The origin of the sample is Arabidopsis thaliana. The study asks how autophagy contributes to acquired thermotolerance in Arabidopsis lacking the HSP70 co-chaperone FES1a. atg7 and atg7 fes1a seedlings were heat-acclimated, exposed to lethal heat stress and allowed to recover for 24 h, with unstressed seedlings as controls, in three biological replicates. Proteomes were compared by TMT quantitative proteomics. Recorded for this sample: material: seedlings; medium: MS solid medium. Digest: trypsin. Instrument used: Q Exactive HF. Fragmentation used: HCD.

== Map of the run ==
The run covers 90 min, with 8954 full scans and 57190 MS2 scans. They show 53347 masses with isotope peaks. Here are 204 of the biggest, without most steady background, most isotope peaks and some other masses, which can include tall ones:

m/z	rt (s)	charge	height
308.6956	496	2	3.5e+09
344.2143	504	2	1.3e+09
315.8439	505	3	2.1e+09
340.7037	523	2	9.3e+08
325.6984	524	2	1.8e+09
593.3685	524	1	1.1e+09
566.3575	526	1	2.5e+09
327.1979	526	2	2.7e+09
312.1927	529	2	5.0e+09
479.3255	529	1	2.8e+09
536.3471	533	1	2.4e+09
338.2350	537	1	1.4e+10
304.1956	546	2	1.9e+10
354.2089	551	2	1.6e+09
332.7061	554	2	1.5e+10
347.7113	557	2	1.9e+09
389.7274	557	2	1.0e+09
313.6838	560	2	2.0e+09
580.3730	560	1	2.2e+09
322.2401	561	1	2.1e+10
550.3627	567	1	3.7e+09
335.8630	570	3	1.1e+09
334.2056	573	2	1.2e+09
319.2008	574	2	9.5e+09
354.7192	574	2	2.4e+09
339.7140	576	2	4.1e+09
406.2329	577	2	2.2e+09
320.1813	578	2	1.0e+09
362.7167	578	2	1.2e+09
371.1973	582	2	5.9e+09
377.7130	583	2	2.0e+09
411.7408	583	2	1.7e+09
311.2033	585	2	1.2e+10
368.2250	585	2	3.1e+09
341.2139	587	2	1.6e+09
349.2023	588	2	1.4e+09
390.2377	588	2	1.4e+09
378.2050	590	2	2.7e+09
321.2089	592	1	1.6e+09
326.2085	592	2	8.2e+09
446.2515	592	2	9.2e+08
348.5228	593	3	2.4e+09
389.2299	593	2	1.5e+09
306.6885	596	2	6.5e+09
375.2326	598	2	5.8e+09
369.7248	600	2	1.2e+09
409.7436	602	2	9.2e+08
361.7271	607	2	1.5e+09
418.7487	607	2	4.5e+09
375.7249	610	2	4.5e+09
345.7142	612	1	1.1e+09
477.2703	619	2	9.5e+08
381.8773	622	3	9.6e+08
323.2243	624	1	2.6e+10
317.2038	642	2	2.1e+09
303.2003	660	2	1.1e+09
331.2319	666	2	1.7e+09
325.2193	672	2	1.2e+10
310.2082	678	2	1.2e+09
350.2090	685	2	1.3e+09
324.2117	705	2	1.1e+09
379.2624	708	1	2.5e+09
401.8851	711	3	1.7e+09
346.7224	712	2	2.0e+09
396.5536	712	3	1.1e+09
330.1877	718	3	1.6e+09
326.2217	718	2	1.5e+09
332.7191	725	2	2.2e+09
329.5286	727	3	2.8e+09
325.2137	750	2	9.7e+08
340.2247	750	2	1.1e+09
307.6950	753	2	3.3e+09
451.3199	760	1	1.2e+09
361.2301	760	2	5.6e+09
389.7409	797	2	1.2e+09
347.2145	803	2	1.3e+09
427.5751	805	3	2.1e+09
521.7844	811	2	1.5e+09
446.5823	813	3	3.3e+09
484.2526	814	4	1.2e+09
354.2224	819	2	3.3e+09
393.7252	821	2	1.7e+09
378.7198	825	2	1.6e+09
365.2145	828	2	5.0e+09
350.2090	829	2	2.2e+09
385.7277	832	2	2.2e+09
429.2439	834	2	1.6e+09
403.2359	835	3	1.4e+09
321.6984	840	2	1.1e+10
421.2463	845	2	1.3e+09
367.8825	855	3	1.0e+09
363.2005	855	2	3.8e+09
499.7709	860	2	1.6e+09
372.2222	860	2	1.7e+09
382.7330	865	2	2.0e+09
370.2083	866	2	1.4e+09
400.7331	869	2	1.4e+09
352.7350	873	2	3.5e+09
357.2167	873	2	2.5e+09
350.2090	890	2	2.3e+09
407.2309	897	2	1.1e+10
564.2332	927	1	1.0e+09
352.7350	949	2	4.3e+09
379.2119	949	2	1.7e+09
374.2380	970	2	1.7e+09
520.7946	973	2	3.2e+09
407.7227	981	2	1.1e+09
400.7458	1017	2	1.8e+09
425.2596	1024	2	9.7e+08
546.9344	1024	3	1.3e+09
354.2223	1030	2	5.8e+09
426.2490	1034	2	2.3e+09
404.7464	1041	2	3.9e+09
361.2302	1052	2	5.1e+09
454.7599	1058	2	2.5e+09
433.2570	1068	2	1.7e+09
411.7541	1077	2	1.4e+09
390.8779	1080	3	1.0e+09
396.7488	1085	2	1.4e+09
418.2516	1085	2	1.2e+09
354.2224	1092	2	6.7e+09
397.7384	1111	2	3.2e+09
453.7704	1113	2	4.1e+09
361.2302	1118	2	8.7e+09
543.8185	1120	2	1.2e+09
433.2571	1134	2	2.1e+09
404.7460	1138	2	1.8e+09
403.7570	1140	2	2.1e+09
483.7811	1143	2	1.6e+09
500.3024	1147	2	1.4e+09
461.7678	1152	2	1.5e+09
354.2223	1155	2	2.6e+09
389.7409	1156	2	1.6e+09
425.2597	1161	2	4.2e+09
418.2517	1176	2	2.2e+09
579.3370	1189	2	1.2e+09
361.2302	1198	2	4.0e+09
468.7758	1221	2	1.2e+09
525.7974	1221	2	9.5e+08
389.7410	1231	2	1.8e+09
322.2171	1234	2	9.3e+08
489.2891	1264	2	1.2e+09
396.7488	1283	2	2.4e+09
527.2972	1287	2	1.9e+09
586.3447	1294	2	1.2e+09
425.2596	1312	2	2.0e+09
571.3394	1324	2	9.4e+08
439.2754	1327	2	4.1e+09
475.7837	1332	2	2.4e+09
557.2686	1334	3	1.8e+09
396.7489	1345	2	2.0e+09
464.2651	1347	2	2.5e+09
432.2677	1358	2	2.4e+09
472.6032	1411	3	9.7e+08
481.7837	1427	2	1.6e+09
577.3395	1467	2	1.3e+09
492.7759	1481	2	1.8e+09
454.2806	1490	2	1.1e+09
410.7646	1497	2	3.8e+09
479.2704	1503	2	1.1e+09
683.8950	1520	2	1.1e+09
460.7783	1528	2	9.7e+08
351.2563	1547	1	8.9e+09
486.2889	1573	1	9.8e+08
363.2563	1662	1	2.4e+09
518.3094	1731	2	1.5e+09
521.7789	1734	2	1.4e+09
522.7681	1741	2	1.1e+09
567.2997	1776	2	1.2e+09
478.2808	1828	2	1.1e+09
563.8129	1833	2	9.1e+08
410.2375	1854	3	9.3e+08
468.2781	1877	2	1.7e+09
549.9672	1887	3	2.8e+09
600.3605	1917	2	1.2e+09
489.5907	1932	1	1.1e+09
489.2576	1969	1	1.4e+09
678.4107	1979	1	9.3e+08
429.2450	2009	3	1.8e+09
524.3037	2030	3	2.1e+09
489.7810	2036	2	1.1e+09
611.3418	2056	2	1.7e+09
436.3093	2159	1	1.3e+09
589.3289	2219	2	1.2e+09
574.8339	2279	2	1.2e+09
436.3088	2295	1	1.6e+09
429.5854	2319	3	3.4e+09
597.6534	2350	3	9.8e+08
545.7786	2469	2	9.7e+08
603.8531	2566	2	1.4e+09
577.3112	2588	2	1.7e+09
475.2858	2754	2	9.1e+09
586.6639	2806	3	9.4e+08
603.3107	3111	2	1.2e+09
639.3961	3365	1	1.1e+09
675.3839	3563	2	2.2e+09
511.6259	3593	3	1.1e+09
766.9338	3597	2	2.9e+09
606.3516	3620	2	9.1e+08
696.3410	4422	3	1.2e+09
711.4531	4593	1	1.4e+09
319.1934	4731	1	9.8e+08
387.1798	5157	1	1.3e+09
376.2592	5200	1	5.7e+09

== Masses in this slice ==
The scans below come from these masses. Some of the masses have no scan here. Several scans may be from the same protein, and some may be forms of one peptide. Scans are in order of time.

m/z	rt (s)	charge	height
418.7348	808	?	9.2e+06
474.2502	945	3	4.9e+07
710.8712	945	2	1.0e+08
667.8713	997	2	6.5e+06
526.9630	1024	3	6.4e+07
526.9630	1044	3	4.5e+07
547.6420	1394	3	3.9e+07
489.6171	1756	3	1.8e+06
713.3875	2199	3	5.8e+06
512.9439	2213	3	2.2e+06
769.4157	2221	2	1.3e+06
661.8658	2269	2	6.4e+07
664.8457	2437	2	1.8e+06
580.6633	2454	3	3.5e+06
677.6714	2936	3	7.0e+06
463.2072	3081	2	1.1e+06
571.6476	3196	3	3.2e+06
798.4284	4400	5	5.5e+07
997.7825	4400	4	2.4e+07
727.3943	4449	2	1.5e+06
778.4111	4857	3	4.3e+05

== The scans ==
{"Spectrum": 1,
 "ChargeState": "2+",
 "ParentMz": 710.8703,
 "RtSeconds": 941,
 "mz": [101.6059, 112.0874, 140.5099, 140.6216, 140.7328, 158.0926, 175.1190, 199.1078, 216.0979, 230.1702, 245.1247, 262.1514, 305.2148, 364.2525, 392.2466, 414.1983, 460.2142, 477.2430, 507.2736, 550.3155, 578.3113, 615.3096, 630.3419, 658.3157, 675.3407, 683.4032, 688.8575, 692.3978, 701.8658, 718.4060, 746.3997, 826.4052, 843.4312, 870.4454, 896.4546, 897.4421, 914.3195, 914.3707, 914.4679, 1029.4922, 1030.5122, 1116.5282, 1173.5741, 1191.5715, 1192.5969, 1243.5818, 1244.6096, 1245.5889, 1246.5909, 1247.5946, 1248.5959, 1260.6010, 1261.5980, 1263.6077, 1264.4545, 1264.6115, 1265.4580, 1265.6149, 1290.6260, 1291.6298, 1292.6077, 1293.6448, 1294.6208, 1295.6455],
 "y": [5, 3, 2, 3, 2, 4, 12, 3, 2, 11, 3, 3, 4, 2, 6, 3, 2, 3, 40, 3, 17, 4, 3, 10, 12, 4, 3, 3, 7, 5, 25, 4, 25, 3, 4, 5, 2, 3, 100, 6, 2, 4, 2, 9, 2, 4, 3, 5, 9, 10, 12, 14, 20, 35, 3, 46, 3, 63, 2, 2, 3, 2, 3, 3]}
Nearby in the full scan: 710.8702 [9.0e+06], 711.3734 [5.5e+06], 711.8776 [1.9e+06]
Plausible peptides: {"(+304.21)-SDAPAPTSQSR": "firm"}
Identified fragments: immonium R-17 = 112.0874; y1-17 = 158.0926; y1 = 175.1190; internal PT = 199.1078; internal SQ = 216.0979; y2-17 = 245.1247; y2 = 262.1514; intact tag = 305.2148; a1 = 364.2525; b1 = 392.2466; internal PTSQ = 414.1983; y4-17 = 460.2142; y4 = 477.2430; b2 = 507.2736; a3 = 550.3155; b3 = 578.3113; y6-17 = 658.3157; y6 = 675.3407; parent-18^2+ = 701.8658; a5 = 718.4060; b5 = 746.3997; y8-17 = 826.4052; y8 = 843.4312; y9-18 = 896.4546; y9-17 = 897.4421; y9 = 914.4679; y10 = 1029.4922

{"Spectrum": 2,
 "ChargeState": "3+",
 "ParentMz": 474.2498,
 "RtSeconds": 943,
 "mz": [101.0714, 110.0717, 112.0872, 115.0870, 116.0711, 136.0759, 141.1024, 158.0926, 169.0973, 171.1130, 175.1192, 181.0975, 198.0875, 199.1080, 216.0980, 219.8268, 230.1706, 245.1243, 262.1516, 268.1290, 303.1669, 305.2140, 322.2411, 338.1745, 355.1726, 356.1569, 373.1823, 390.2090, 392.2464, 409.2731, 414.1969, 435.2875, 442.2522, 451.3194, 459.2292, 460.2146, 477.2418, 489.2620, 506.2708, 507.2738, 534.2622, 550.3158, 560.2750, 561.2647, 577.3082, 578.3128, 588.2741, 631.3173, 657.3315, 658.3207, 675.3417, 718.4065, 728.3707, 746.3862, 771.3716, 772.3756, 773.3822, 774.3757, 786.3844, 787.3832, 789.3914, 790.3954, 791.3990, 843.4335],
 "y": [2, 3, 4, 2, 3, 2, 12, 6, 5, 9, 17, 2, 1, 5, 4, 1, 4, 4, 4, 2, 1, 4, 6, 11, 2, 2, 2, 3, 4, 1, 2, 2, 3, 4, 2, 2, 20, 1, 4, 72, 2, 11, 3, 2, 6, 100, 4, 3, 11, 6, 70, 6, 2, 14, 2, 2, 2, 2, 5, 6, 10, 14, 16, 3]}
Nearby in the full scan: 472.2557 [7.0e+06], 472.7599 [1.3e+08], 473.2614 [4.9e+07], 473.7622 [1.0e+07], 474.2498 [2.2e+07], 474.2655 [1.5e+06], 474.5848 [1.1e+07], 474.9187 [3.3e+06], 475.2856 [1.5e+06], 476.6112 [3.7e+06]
The same neutral mass as scan 1, at another charge and at about the same time. Recurring here: that scan's b1, b2, b3, y1, y2, y4, y6 and y8.
Plausible peptides: {"(+304.21)-SDAPAPTSQSR": "firm"}
Identified fragments: immonium Q = 101.0714; immonium R-17 = 112.0872; internal AP-28 = 141.1024; y1-17 = 158.0926; internal AP = 169.0973; internal PT-28 = 171.1130; y1 = 175.1192; internal PT-18 = 181.0975; internal SQ-18 = 198.0875; internal PT = 199.1080; internal SQ = 216.0980; y2-17 = 245.1243; y2 = 262.1516; intact tag = 305.2140; y6^2+ = 338.1745; y3-17 = 373.1823; y3 = 390.2090; b1 = 392.2464; internal PTSQ = 414.1969; y4-18 = 459.2292; y4-17 = 460.2146; y4 = 477.2418; b2-18 = 489.2620; b2 = 507.2738; a3 = 550.3158; y5-18 = 560.2750; y5-17 = 561.2647; b3 = 578.3128; y6-18 = 657.3315; y6-17 = 658.3207; y6 = 675.3417; y7-18 = 728.3707; y8 = 843.4335

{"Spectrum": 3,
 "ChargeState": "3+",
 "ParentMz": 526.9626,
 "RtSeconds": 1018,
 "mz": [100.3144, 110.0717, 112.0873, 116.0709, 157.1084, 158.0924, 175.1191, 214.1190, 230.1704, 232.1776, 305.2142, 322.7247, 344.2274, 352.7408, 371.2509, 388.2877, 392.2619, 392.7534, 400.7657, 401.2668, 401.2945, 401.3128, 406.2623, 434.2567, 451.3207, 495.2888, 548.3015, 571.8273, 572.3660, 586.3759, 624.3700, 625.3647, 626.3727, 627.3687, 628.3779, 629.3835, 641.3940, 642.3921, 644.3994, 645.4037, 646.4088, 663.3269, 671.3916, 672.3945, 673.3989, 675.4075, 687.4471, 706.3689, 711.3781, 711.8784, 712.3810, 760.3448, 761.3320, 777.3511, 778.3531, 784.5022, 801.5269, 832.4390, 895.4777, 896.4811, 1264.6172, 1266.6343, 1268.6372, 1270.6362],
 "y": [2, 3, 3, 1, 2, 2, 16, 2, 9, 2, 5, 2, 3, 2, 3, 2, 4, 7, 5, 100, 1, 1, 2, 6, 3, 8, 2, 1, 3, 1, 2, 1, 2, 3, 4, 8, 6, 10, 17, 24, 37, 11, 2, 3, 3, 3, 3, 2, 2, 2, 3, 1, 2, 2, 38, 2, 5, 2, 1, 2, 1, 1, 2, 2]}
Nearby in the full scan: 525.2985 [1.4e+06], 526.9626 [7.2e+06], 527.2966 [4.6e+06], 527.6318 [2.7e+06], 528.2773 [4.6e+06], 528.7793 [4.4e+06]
Plausible peptides: {"(+304.21)-ENDDPPK(+304.21)R": "firm"}
Identified fragments: immonium R-17 = 112.0873; y1-18 = 157.1084; y1-17 = 158.0924; y1 = 175.1191; intact tag = 305.2142; y3-17^2+ = 344.2274; y3^2+ = 352.7408; y4-17^2+ = 392.7534; y4^2+ = 401.2668; a1 = 406.2623; b1 = 434.2567; b2 = 548.3015; b3 = 663.3269; y3-17 = 687.4471; b4-18 = 760.3448; b4-17 = 761.3320; b4 = 778.3531; y4-17 = 784.5022; y4 = 801.5269

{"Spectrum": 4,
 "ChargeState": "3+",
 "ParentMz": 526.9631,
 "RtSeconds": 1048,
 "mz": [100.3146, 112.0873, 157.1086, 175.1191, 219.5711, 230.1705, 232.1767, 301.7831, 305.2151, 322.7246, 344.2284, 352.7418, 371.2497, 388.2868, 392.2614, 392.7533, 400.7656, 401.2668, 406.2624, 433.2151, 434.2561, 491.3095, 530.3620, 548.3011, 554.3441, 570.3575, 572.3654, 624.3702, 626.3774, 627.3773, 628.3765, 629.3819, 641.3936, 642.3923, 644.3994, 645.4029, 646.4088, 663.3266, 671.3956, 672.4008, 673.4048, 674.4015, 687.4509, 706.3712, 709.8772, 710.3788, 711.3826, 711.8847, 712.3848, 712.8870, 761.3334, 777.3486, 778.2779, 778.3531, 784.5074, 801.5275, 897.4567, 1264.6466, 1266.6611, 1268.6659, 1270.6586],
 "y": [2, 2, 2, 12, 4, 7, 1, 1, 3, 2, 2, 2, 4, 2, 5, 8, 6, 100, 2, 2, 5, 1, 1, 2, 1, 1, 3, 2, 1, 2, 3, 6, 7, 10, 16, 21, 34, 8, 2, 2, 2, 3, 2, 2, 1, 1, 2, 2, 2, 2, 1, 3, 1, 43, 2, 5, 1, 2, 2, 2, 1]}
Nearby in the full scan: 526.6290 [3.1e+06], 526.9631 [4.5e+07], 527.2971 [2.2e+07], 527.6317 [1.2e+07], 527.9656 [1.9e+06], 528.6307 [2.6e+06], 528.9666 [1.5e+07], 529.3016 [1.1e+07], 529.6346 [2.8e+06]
The same precursor as scan 3. The peaks in common include scan 3's b1, b2, b3, b4, y1, y3^2+, y4 and y4^2+.
Plausible peptides: {"(+304.21)-ENDDPPK(+304.21)R": "firm"}
Identified fragments: immonium R-17 = 112.0873; y1-18 = 157.1086; y1 = 175.1191; intact tag = 305.2151; y3-17^2+ = 344.2284; y3^2+ = 352.7418; y4-17^2+ = 392.7533; y4^2+ = 401.2668; a1 = 406.2624; b1 = 434.2561; internal PK(+304.21) = 530.3620; b2 = 548.3011; b3 = 663.3266; y3-17 = 687.4509; b4-17 = 761.3334; b4 = 778.3531; y4-17 = 784.5074; y4 = 801.5275

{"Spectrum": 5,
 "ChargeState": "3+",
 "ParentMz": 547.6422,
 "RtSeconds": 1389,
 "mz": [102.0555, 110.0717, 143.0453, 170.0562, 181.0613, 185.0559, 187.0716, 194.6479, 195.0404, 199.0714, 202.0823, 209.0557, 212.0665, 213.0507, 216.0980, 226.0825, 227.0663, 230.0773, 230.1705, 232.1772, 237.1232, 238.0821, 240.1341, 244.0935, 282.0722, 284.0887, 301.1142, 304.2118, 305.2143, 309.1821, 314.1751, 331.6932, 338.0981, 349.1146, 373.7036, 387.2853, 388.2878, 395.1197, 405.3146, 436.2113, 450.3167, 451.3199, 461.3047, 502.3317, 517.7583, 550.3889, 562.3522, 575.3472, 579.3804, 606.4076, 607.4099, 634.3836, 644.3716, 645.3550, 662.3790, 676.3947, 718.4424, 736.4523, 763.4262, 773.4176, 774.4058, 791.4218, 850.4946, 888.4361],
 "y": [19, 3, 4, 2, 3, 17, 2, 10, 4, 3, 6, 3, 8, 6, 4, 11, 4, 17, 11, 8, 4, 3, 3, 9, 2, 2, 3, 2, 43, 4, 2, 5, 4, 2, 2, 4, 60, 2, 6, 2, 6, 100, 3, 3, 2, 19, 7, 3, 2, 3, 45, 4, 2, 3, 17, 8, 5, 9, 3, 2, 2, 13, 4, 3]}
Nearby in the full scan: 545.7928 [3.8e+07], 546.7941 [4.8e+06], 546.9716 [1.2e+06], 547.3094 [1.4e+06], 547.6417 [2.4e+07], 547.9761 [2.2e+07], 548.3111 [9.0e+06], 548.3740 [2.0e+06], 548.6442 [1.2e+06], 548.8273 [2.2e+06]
Plausible peptides: {"DNK(+304.21)ENEGVK(+304.21)": "firm"}
Identified fragments: immonium E = 102.0555; internal EG = 187.0716; a2 = 202.0823; b2-18 = 212.0665; b2-17 = 213.0507; internal EN-28 = 216.0980; internal EN-18 = 226.0825; b2 = 230.0773; internal EN = 244.0935; internal NEG = 301.1142; y3^2+ = 304.2118; intact tag = 305.2143; b3^2+ = 331.6932; y1 = 451.3199; b6^2+ = 517.7583; y2 = 550.3889; internal K(+304.21)E = 562.3522; y3 = 607.4099; a3 = 634.3836; b3-18 = 644.3716; b3-17 = 645.3550; b3 = 662.3790; internal NK(+304.21)E = 676.3947; y4-18 = 718.4424; y4 = 736.4523; a4 = 763.4262; b4-18 = 773.4176; b4 = 791.4218; y5 = 850.4946; b5-17 = 888.4361

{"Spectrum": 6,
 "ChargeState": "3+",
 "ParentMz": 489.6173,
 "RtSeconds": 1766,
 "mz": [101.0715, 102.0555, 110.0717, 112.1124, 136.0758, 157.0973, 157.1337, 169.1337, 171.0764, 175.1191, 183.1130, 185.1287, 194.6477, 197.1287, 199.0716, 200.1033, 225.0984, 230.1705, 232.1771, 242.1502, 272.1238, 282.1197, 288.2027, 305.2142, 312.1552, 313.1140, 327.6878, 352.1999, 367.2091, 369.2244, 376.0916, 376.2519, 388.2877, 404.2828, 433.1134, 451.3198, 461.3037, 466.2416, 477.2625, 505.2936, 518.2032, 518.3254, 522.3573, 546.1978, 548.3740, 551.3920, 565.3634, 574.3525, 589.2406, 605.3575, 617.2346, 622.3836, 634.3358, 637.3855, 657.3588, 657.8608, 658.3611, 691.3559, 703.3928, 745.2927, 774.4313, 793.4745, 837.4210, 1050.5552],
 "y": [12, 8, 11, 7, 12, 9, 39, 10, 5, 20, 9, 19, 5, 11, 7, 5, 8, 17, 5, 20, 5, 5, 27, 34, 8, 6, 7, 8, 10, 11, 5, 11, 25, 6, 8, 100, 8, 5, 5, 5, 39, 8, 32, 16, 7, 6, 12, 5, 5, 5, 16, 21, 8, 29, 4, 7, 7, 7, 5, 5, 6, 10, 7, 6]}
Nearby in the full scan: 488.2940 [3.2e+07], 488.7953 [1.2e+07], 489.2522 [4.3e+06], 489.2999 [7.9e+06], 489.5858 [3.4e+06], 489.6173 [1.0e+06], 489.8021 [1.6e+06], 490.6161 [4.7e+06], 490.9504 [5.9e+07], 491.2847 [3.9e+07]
Plausible peptides: {"(+304.21)-AEEPSTPK(+304.21)": "tentative"}
Identified fragments: immonium E = 102.0555; intact tag = 305.2142; b1 = 376.2519; y1 = 451.3198; b2 = 505.2936; y2 = 548.3740; b3 = 634.3358

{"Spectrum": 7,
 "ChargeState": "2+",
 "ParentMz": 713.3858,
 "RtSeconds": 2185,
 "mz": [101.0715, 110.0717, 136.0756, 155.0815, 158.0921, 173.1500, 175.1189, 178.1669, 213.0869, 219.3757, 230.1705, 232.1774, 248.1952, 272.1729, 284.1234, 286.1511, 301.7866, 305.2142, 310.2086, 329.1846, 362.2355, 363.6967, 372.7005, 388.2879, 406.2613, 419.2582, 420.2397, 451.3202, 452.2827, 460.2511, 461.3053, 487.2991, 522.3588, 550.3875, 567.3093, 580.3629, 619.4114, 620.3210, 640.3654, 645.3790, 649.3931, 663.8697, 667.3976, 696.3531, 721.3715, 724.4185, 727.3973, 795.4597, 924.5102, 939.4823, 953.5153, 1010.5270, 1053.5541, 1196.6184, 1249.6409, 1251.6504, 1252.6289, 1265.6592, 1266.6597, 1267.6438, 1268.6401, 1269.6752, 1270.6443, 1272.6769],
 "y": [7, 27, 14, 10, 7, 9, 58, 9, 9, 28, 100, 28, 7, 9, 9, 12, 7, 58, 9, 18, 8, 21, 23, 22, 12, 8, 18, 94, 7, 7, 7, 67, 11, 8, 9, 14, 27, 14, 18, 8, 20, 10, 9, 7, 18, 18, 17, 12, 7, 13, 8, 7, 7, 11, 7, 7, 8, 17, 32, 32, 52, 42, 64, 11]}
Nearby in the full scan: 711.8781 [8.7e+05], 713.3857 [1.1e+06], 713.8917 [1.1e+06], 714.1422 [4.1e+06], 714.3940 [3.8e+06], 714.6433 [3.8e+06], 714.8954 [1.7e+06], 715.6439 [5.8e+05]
Plausible peptides: {"(+304.21)-TYASPDAIQR": "firm"}
Identified fragments: immonium Q = 101.0715; immonium Y = 136.0756; y1-17 = 158.0921; y1 = 175.1189; y2-17 = 286.1511; intact tag = 305.2142; b1 = 406.2613; y4 = 487.2991; b3 = 640.3654; b4 = 727.3973; b6 = 939.4823; b7 = 1010.5270; b9 = 1251.6504

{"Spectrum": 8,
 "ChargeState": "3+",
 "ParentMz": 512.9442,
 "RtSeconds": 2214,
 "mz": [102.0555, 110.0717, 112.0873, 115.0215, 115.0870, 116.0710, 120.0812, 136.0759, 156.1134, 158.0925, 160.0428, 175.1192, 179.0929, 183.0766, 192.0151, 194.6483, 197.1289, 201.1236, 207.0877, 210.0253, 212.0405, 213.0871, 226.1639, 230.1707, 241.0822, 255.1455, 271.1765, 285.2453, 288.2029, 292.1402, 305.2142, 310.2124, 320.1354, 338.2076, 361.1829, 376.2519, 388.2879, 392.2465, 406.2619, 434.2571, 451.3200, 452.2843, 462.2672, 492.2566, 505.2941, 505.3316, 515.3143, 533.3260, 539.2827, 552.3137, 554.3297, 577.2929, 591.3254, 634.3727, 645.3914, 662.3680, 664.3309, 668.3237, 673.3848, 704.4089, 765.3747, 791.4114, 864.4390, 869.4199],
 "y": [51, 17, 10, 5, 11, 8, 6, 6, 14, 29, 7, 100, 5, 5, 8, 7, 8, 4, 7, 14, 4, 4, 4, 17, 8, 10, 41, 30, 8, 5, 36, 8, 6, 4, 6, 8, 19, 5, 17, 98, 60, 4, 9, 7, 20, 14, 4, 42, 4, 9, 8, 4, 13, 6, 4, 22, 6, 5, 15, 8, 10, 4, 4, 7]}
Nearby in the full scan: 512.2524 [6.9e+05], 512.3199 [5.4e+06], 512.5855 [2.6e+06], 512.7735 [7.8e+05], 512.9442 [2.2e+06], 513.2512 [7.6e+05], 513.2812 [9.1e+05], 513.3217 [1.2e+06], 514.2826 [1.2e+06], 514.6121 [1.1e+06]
Plausible peptides: {"(+304.21)-AEPAVTSDSLSR": "firm"}
Identified fragments: immonium E = 102.0555; immonium R-17 = 112.0873; y1-17 = 158.0925; y1 = 175.1192; intact tag = 305.2142; b1 = 376.2519; y4 = 462.2672; b2 = 505.2941; y5 = 577.2929; a4 = 645.3914; y6 = 664.3309; b4 = 673.3848; y7 = 765.3747; y8 = 864.4390

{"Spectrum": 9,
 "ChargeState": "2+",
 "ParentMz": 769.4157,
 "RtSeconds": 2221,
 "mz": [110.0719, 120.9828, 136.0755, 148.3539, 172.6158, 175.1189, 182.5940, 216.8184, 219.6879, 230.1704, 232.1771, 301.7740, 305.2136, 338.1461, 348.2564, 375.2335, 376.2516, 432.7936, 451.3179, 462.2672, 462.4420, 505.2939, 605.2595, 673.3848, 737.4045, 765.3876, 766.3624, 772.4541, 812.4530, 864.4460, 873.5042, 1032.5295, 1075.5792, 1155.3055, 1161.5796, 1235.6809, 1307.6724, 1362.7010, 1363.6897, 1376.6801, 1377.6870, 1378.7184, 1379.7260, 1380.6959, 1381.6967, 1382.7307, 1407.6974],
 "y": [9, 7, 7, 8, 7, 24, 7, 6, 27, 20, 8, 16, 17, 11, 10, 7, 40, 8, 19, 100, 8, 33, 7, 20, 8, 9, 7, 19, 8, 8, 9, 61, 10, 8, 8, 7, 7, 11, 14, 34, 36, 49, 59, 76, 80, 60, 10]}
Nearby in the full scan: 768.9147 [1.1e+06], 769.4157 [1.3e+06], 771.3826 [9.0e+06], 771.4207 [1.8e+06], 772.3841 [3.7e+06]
Plausible peptides: {"(+304.21)-AEPAVTSDSLSR isolated at M+1": "firm"}
Identified fragments: y1 = 175.1189; intact tag = 305.2136; a1 = 348.2564; y3 = 375.2335; b1 = 376.2516; y4 = 462.2672; b2 = 505.2939; b4 = 673.3848; y7 = 765.3876; b5 = 772.4541; y8 = 864.4460; b6 = 873.5042; y10 = 1032.5295; b8 = 1075.5792; y11 = 1161.5796; b11 = 1362.7010

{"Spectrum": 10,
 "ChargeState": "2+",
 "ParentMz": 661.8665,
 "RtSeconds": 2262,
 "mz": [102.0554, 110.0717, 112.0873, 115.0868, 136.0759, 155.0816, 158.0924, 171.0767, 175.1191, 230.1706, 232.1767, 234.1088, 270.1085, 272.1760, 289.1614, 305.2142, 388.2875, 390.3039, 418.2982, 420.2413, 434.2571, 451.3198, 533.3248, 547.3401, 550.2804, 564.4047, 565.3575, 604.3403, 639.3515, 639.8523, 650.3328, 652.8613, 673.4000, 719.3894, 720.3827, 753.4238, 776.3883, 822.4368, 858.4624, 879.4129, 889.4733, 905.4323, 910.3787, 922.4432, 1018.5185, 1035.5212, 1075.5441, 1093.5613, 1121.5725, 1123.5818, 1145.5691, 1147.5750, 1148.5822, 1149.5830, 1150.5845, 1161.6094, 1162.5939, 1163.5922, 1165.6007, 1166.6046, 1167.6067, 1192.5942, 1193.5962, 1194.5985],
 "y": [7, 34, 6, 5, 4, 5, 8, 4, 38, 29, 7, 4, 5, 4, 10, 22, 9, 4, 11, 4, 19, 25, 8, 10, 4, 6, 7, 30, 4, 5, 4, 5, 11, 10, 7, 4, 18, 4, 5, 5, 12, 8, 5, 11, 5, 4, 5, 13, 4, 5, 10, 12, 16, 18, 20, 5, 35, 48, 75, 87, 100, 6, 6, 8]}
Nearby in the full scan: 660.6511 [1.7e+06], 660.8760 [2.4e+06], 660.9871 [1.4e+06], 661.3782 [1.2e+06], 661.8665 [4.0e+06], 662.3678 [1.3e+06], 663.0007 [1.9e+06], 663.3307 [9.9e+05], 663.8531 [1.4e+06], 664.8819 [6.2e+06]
Plausible peptides: {"(+304.21)-ESEGTNLIR": "good"}
Identified fragments: immonium E = 102.0554; immonium R-17 = 112.0873; y1-17 = 158.0924; y1 = 175.1191; intact tag = 305.2142; b1 = 434.2571; b3 = 650.3328; parent-18^2+ = 652.8613; y6 = 673.4000; y8 = 889.4733; b6 = 922.4432; b7 = 1035.5212

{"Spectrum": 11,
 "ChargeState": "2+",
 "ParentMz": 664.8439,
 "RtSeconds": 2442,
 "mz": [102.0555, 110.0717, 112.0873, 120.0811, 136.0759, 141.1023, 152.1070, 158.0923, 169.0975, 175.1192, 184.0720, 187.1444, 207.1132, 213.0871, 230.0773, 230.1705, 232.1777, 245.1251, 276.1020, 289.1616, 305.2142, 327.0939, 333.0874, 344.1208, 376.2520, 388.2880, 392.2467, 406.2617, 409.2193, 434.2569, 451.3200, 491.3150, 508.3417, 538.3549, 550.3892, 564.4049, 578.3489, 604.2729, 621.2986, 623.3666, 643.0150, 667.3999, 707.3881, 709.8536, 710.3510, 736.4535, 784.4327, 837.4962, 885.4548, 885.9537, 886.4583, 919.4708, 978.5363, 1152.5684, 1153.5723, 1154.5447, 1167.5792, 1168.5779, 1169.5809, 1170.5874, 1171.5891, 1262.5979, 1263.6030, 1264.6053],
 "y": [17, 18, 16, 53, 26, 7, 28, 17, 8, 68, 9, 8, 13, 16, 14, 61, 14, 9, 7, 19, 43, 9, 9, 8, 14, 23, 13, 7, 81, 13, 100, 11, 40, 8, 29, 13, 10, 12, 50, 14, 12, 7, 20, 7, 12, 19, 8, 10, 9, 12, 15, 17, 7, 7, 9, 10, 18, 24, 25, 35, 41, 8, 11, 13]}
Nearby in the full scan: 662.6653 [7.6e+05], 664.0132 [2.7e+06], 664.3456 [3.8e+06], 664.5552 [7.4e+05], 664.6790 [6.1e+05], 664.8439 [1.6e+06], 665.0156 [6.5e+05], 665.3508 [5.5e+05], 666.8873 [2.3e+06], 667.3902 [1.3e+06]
Plausible peptides: {"(+304.21)-SVSEPDFSR isolated at M+1": "firm"}
Identified fragments: immonium E = 102.0555; immonium R-17 = 112.0873; immonium F = 120.0811; y1-17 = 158.0923; y1 = 175.1192; y2-17 = 245.1251; intact tag = 305.2142; b1 = 392.2467; y3 = 409.2193; b2 = 491.3150; b3 = 578.3489; y5-17 = 604.2729; y5 = 621.2986; b4 = 707.3881; b6 = 919.4708; b8 = 1153.5723

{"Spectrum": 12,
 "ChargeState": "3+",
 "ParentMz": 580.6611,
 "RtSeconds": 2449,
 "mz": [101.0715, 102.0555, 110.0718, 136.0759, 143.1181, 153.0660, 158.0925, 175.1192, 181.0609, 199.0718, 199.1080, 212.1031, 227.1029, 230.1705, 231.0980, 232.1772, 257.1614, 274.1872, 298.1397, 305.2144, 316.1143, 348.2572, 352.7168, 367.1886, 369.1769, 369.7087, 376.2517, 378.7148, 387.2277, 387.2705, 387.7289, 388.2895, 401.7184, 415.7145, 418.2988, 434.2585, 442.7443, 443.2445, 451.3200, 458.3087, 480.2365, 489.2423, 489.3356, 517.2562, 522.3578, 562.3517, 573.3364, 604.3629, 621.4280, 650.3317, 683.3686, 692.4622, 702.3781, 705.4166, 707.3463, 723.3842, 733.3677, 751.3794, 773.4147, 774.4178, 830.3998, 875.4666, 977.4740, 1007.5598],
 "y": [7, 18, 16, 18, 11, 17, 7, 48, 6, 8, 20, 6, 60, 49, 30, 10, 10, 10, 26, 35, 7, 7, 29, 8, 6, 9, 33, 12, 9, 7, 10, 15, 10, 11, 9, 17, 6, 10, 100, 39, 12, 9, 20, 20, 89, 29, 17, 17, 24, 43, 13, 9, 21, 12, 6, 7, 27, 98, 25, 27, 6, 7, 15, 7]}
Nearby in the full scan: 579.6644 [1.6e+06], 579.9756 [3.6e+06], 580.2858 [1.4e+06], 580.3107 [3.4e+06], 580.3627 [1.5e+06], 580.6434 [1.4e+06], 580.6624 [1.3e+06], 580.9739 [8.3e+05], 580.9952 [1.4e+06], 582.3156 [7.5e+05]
Plausible peptides: {"(+304.21)-ETDTPEAAVAK(+304.21)": "firm"}
Identified fragments: immonium E = 102.0555; internal PEA = 298.1397; intact tag = 305.2144; internal PEAA = 369.1769; b1 = 434.2585; y1 = 451.3200; y2 = 522.3578; y3 = 621.4280; b3 = 650.3317; y4 = 692.4622; a4 = 723.3842; b4-18 = 733.3677; b4 = 751.3794; b6 = 977.4740

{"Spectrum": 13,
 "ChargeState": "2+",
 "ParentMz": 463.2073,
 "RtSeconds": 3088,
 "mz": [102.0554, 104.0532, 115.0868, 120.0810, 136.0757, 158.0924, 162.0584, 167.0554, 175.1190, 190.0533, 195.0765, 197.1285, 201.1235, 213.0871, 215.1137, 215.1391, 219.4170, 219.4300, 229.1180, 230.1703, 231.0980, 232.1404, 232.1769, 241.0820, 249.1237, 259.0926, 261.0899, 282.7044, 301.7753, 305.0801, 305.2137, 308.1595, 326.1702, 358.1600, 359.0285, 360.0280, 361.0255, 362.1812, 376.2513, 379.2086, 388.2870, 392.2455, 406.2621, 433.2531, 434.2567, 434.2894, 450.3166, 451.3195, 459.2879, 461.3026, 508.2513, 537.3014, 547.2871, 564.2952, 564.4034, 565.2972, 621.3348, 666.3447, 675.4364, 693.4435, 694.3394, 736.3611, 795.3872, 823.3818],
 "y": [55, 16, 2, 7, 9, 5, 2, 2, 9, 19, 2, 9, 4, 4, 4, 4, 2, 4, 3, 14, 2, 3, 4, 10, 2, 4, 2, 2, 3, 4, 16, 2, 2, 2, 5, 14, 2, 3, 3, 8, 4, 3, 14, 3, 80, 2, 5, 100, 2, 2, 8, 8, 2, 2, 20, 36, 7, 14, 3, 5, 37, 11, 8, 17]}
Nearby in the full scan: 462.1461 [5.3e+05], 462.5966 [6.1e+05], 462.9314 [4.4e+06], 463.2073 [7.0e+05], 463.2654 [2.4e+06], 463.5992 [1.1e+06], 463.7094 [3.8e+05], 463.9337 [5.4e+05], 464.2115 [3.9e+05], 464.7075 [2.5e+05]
Plausible peptides: {"(+42.01)-M(+15.99)DLEFGR": "firm"}
Identified fragments: immonium E = 102.0554; immonium M = 104.0532; immonium F = 120.0810; y1-17 = 158.0924; a1 = 162.0584; y1 = 175.1190; b1 = 190.0533; y2-17 = 215.1137; y2 = 232.1404; b2-64 = 241.0820; b2 = 305.0801; y3-17 = 362.1812; y3 = 379.2086; y4 = 508.2513; y5 = 621.3348; y6 = 736.3611

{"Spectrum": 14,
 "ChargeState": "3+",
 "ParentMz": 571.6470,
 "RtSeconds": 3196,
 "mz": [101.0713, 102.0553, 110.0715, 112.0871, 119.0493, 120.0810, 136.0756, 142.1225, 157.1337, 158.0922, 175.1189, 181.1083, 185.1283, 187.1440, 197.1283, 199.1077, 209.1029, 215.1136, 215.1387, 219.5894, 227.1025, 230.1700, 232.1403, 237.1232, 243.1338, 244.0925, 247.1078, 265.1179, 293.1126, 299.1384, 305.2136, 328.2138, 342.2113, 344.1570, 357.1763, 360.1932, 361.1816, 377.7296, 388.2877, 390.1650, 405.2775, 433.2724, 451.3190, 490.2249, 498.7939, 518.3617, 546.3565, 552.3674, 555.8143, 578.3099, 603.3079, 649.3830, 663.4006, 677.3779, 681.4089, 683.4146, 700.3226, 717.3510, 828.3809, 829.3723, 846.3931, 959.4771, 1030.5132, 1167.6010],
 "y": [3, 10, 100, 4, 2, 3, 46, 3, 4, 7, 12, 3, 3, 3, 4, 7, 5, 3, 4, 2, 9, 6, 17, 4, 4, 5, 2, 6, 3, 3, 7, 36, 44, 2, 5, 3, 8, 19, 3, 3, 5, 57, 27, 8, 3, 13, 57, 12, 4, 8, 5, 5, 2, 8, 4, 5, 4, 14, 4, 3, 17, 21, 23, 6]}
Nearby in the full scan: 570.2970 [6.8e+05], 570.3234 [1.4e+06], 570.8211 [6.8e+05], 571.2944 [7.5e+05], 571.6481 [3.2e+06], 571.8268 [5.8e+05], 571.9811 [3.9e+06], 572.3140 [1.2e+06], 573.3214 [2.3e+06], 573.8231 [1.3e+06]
Plausible peptides: {"(+304.21)-QIHALENIEEGR": "firm"}
Identified fragments: immonium Q = 101.0713; immonium E = 102.0553; immonium H = 110.0715; immonium R-17 = 112.0871; internal AL-28 = 157.1337; y1-17 = 158.0922; y1 = 175.1189; internal HA-28 = 181.1083; internal AL = 185.1283; internal HA = 209.1029; y2-17 = 215.1136; internal LE-28 = 215.1387; y2 = 232.1403; internal LE = 243.1338; internal EN = 244.0925; intact tag = 305.2136; b3^2+ = 342.2113; y3-17 = 344.1570; internal LEN = 357.1763; y3 = 361.1816; b4^2+ = 377.7296; a1 = 405.2775; b1 = 433.2724; y4 = 490.2249; b6^2+ = 498.7939; a2 = 518.3617; b2 = 546.3565; b7^2+ = 555.8143; y5 = 603.3079; b3 = 683.4146; y6-17 = 700.3226; y6 = 717.3510; y7-18 = 828.3809; y7-17 = 829.3723; y7 = 846.3931; y8 = 959.4771; y9 = 1030.5132

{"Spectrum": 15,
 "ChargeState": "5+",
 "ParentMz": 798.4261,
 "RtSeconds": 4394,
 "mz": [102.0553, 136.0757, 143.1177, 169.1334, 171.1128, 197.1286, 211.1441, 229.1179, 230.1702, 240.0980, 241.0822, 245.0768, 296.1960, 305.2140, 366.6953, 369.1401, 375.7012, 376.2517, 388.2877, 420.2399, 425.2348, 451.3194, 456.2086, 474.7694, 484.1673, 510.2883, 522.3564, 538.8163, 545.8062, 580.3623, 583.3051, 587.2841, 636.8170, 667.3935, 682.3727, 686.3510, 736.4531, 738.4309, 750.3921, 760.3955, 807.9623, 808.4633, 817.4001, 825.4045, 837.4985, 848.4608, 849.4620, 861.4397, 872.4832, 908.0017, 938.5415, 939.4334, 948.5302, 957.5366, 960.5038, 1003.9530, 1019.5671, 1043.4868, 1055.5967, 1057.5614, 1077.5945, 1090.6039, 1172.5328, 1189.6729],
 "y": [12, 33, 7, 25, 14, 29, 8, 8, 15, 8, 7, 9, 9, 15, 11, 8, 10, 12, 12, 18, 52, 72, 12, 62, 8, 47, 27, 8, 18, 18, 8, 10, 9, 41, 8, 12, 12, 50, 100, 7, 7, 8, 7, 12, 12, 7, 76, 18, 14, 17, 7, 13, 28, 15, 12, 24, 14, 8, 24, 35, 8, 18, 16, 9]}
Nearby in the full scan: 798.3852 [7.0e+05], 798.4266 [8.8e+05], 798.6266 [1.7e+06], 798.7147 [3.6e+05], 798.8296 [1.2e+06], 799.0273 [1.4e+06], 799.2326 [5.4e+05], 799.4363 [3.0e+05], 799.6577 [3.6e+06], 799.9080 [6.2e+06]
Plausible peptides: {"(+304.21)-ATGTDVVAAVEEQDSTPVVAEDK(+304.21)ETVASEK(+304.21)": "firm"}
Identified fragments: immonium E = 102.0553; internal VA-28 = 143.1177; internal PV-28 = 169.1334; internal VA = 171.1128; internal PV = 197.1286; internal VE = 229.1179; internal ED = 245.0768; internal PVV = 296.1960; intact tag = 305.2140; b1 = 376.2517; y1 = 451.3194; y2 = 580.3623; y3 = 667.3935; y4 = 738.4309; b5 = 750.3921; y9^2+ = 807.9623; y9^2+ isotope = 808.4633; y5 = 837.4985; b6 = 849.4620; y10^2+ = 872.4832; y11^2+ = 908.0017; y6 = 938.5415; b7 = 948.5302; y12^2+ = 957.5366; b8 = 1019.5671; y14^2+ = 1055.5967; b9 = 1090.6039; b10 = 1189.6729

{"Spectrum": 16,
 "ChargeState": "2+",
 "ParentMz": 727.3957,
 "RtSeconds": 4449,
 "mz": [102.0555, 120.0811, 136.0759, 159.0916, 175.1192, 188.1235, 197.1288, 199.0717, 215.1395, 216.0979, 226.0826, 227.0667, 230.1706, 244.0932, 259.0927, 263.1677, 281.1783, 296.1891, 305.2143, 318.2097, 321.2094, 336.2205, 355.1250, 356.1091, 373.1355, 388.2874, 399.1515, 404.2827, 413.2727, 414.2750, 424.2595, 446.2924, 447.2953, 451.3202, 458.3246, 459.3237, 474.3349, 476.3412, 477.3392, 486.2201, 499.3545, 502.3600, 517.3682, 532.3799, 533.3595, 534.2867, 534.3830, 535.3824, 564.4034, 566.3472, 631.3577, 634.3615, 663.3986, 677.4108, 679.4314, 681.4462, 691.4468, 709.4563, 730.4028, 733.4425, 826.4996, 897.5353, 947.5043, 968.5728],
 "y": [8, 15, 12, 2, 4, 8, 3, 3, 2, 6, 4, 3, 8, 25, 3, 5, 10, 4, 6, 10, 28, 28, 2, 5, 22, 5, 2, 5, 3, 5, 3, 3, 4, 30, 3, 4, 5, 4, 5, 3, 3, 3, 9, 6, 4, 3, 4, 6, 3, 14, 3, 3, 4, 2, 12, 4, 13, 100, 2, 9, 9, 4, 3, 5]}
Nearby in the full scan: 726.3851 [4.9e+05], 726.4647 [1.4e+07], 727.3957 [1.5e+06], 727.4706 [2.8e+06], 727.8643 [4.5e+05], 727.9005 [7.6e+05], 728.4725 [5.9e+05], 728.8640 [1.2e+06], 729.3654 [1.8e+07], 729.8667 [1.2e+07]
Plausible peptides: {"NEEIAAFLDK(+304.21)": "firm"}
Identified fragments: immonium E = 102.0555; immonium F = 120.0811; a2 = 216.0979; b2-18 = 226.0826; b2-17 = 227.0667; b2 = 244.0932; intact tag = 305.2143; b3-18 = 355.1250; b3-17 = 356.1091; b3 = 373.1355; y1 = 451.3202; b4 = 486.2201; y2 = 566.3472; y3 = 679.4314; y4 = 826.4996; y5 = 897.5353; y6 = 968.5728

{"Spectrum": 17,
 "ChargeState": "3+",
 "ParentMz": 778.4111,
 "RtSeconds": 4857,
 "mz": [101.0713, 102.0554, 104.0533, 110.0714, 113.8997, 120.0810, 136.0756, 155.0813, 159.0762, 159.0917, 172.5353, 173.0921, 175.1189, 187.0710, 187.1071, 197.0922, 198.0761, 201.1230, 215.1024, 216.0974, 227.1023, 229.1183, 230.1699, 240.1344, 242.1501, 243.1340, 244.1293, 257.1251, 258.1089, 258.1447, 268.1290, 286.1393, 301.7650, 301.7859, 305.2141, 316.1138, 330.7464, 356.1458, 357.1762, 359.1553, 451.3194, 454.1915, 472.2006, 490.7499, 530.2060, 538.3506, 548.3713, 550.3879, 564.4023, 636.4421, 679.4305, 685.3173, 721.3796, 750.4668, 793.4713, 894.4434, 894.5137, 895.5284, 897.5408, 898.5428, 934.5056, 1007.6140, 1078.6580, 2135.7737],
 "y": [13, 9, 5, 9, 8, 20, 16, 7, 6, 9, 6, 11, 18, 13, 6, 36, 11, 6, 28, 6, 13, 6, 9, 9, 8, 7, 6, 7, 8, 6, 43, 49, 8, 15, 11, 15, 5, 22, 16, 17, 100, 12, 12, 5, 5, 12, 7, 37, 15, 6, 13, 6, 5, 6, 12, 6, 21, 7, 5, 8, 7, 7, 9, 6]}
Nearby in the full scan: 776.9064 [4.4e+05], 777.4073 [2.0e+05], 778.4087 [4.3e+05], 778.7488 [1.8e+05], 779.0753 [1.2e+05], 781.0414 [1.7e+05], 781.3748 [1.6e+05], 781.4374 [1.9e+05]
Plausible peptides: {"(+42.01)-ATAADVDAEIQQALTNEVK(+304.21)": "firm"}
Identified fragments: immonium Q = 101.0713; immonium E = 102.0554; internal TA-18 = 155.0813; internal AD-28 = 159.0762; internal TA = 173.0921; internal AD = 187.0710; a2 = 187.1071; b2-18 = 197.0922; internal EV-28 = 201.1230; b2 = 215.1024; internal TN = 216.0974; internal EV = 229.1183; internal IQ = 242.1501; internal EI = 243.1340; internal TAA = 244.1293; internal QQ = 257.1251; internal AAD = 258.1089; a3 = 258.1447; b3-18 = 268.1290; b3 = 286.1393; intact tag = 305.2141; internal DAE = 316.1138; b4 = 357.1762; internal TAAD = 359.1553; y1 = 451.3194; b5-18 = 454.1915; b5 = 472.2006; y2 = 550.3879; y3 = 679.4305; y4 = 793.4713; y5 = 894.5137; y6 = 1007.6140

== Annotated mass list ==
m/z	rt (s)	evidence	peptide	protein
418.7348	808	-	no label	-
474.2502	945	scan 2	(+304.21)-SDAPAPTSQSR	PETs
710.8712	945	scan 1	(+304.21)-SDAPAPTSQSR	PETs
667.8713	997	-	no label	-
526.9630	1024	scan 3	(+304.21)-ENDDPPK(+304.21)R	PETs
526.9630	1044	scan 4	(+304.21)-ENDDPPK(+304.21)R	PETs
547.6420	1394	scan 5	DNK(+304.21)ENEGVK(+304.21)	HSP17.7
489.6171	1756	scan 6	(+304.21)-AEEPSTPK(+304.21) (uncertain)	Transmembrane protein (A0A654GEA5), if the peptide is right
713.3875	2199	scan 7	(+304.21)-TYASPDAIQR	MAG5
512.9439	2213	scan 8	(+304.21)-AEPAVTSDSLSR	MAG5
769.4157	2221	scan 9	(+304.21)-AEPAVTSDSLSR isolated at M+1	MAG5
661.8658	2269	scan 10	(+304.21)-ESEGTNLIR	Transmembrane protein (A0A654GEA5)
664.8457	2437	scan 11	(+304.21)-SVSEPDFSR isolated at M+1	MAG5
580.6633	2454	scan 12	(+304.21)-ETDTPEAAVAK(+304.21)	MAG5
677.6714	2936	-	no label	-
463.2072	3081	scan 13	(+42.01)-M(+15.99)DLEFGR	HSP17.7
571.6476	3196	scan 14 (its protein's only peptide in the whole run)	(+304.21)-QIHALENIEEGR	CESA6 (rests on one peptide)
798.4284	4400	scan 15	(+304.21)-ATGTDVVAAVEEQDSTPVVAEDK(+304.21)ETVASEK(+304.21)	PETs
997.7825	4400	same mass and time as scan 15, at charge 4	(+304.21)-ATGTDVVAAVEEQDSTPVVAEDK(+304.21)ETVASEK(+304.21)	PETs
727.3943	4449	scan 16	NEEIAAFLDK(+304.21)	PETs
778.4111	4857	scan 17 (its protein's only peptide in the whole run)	(+42.01)-ATAADVDAEIQQALTNEVK(+304.21)	RPS5B (rests on one peptide)

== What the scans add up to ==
- Scans 1, 2, 3, 4, 15 and 16: 4 peptides of Polyprotein of EF-Ts, chloroplastic (PETs, Q9SZD6). These scans cover residues 74-114, 206-213 and 348-357 of its 953 residues.
- Scans 5 and 13: 2 peptides of 17.7 kDa class II heat shock protein (HSP17.7, O81822). These scans cover residues 1-7 and 90-98 of its 156 residues.
- Scans 7, 8, 9, 11 and 12: 4 peptides of Protein transport protein SEC16A homolog (MAG5, Q9FGK9). These scans cover residues 425-436, 659-669, 857-866 and 1028-1036 of its 1350 residues.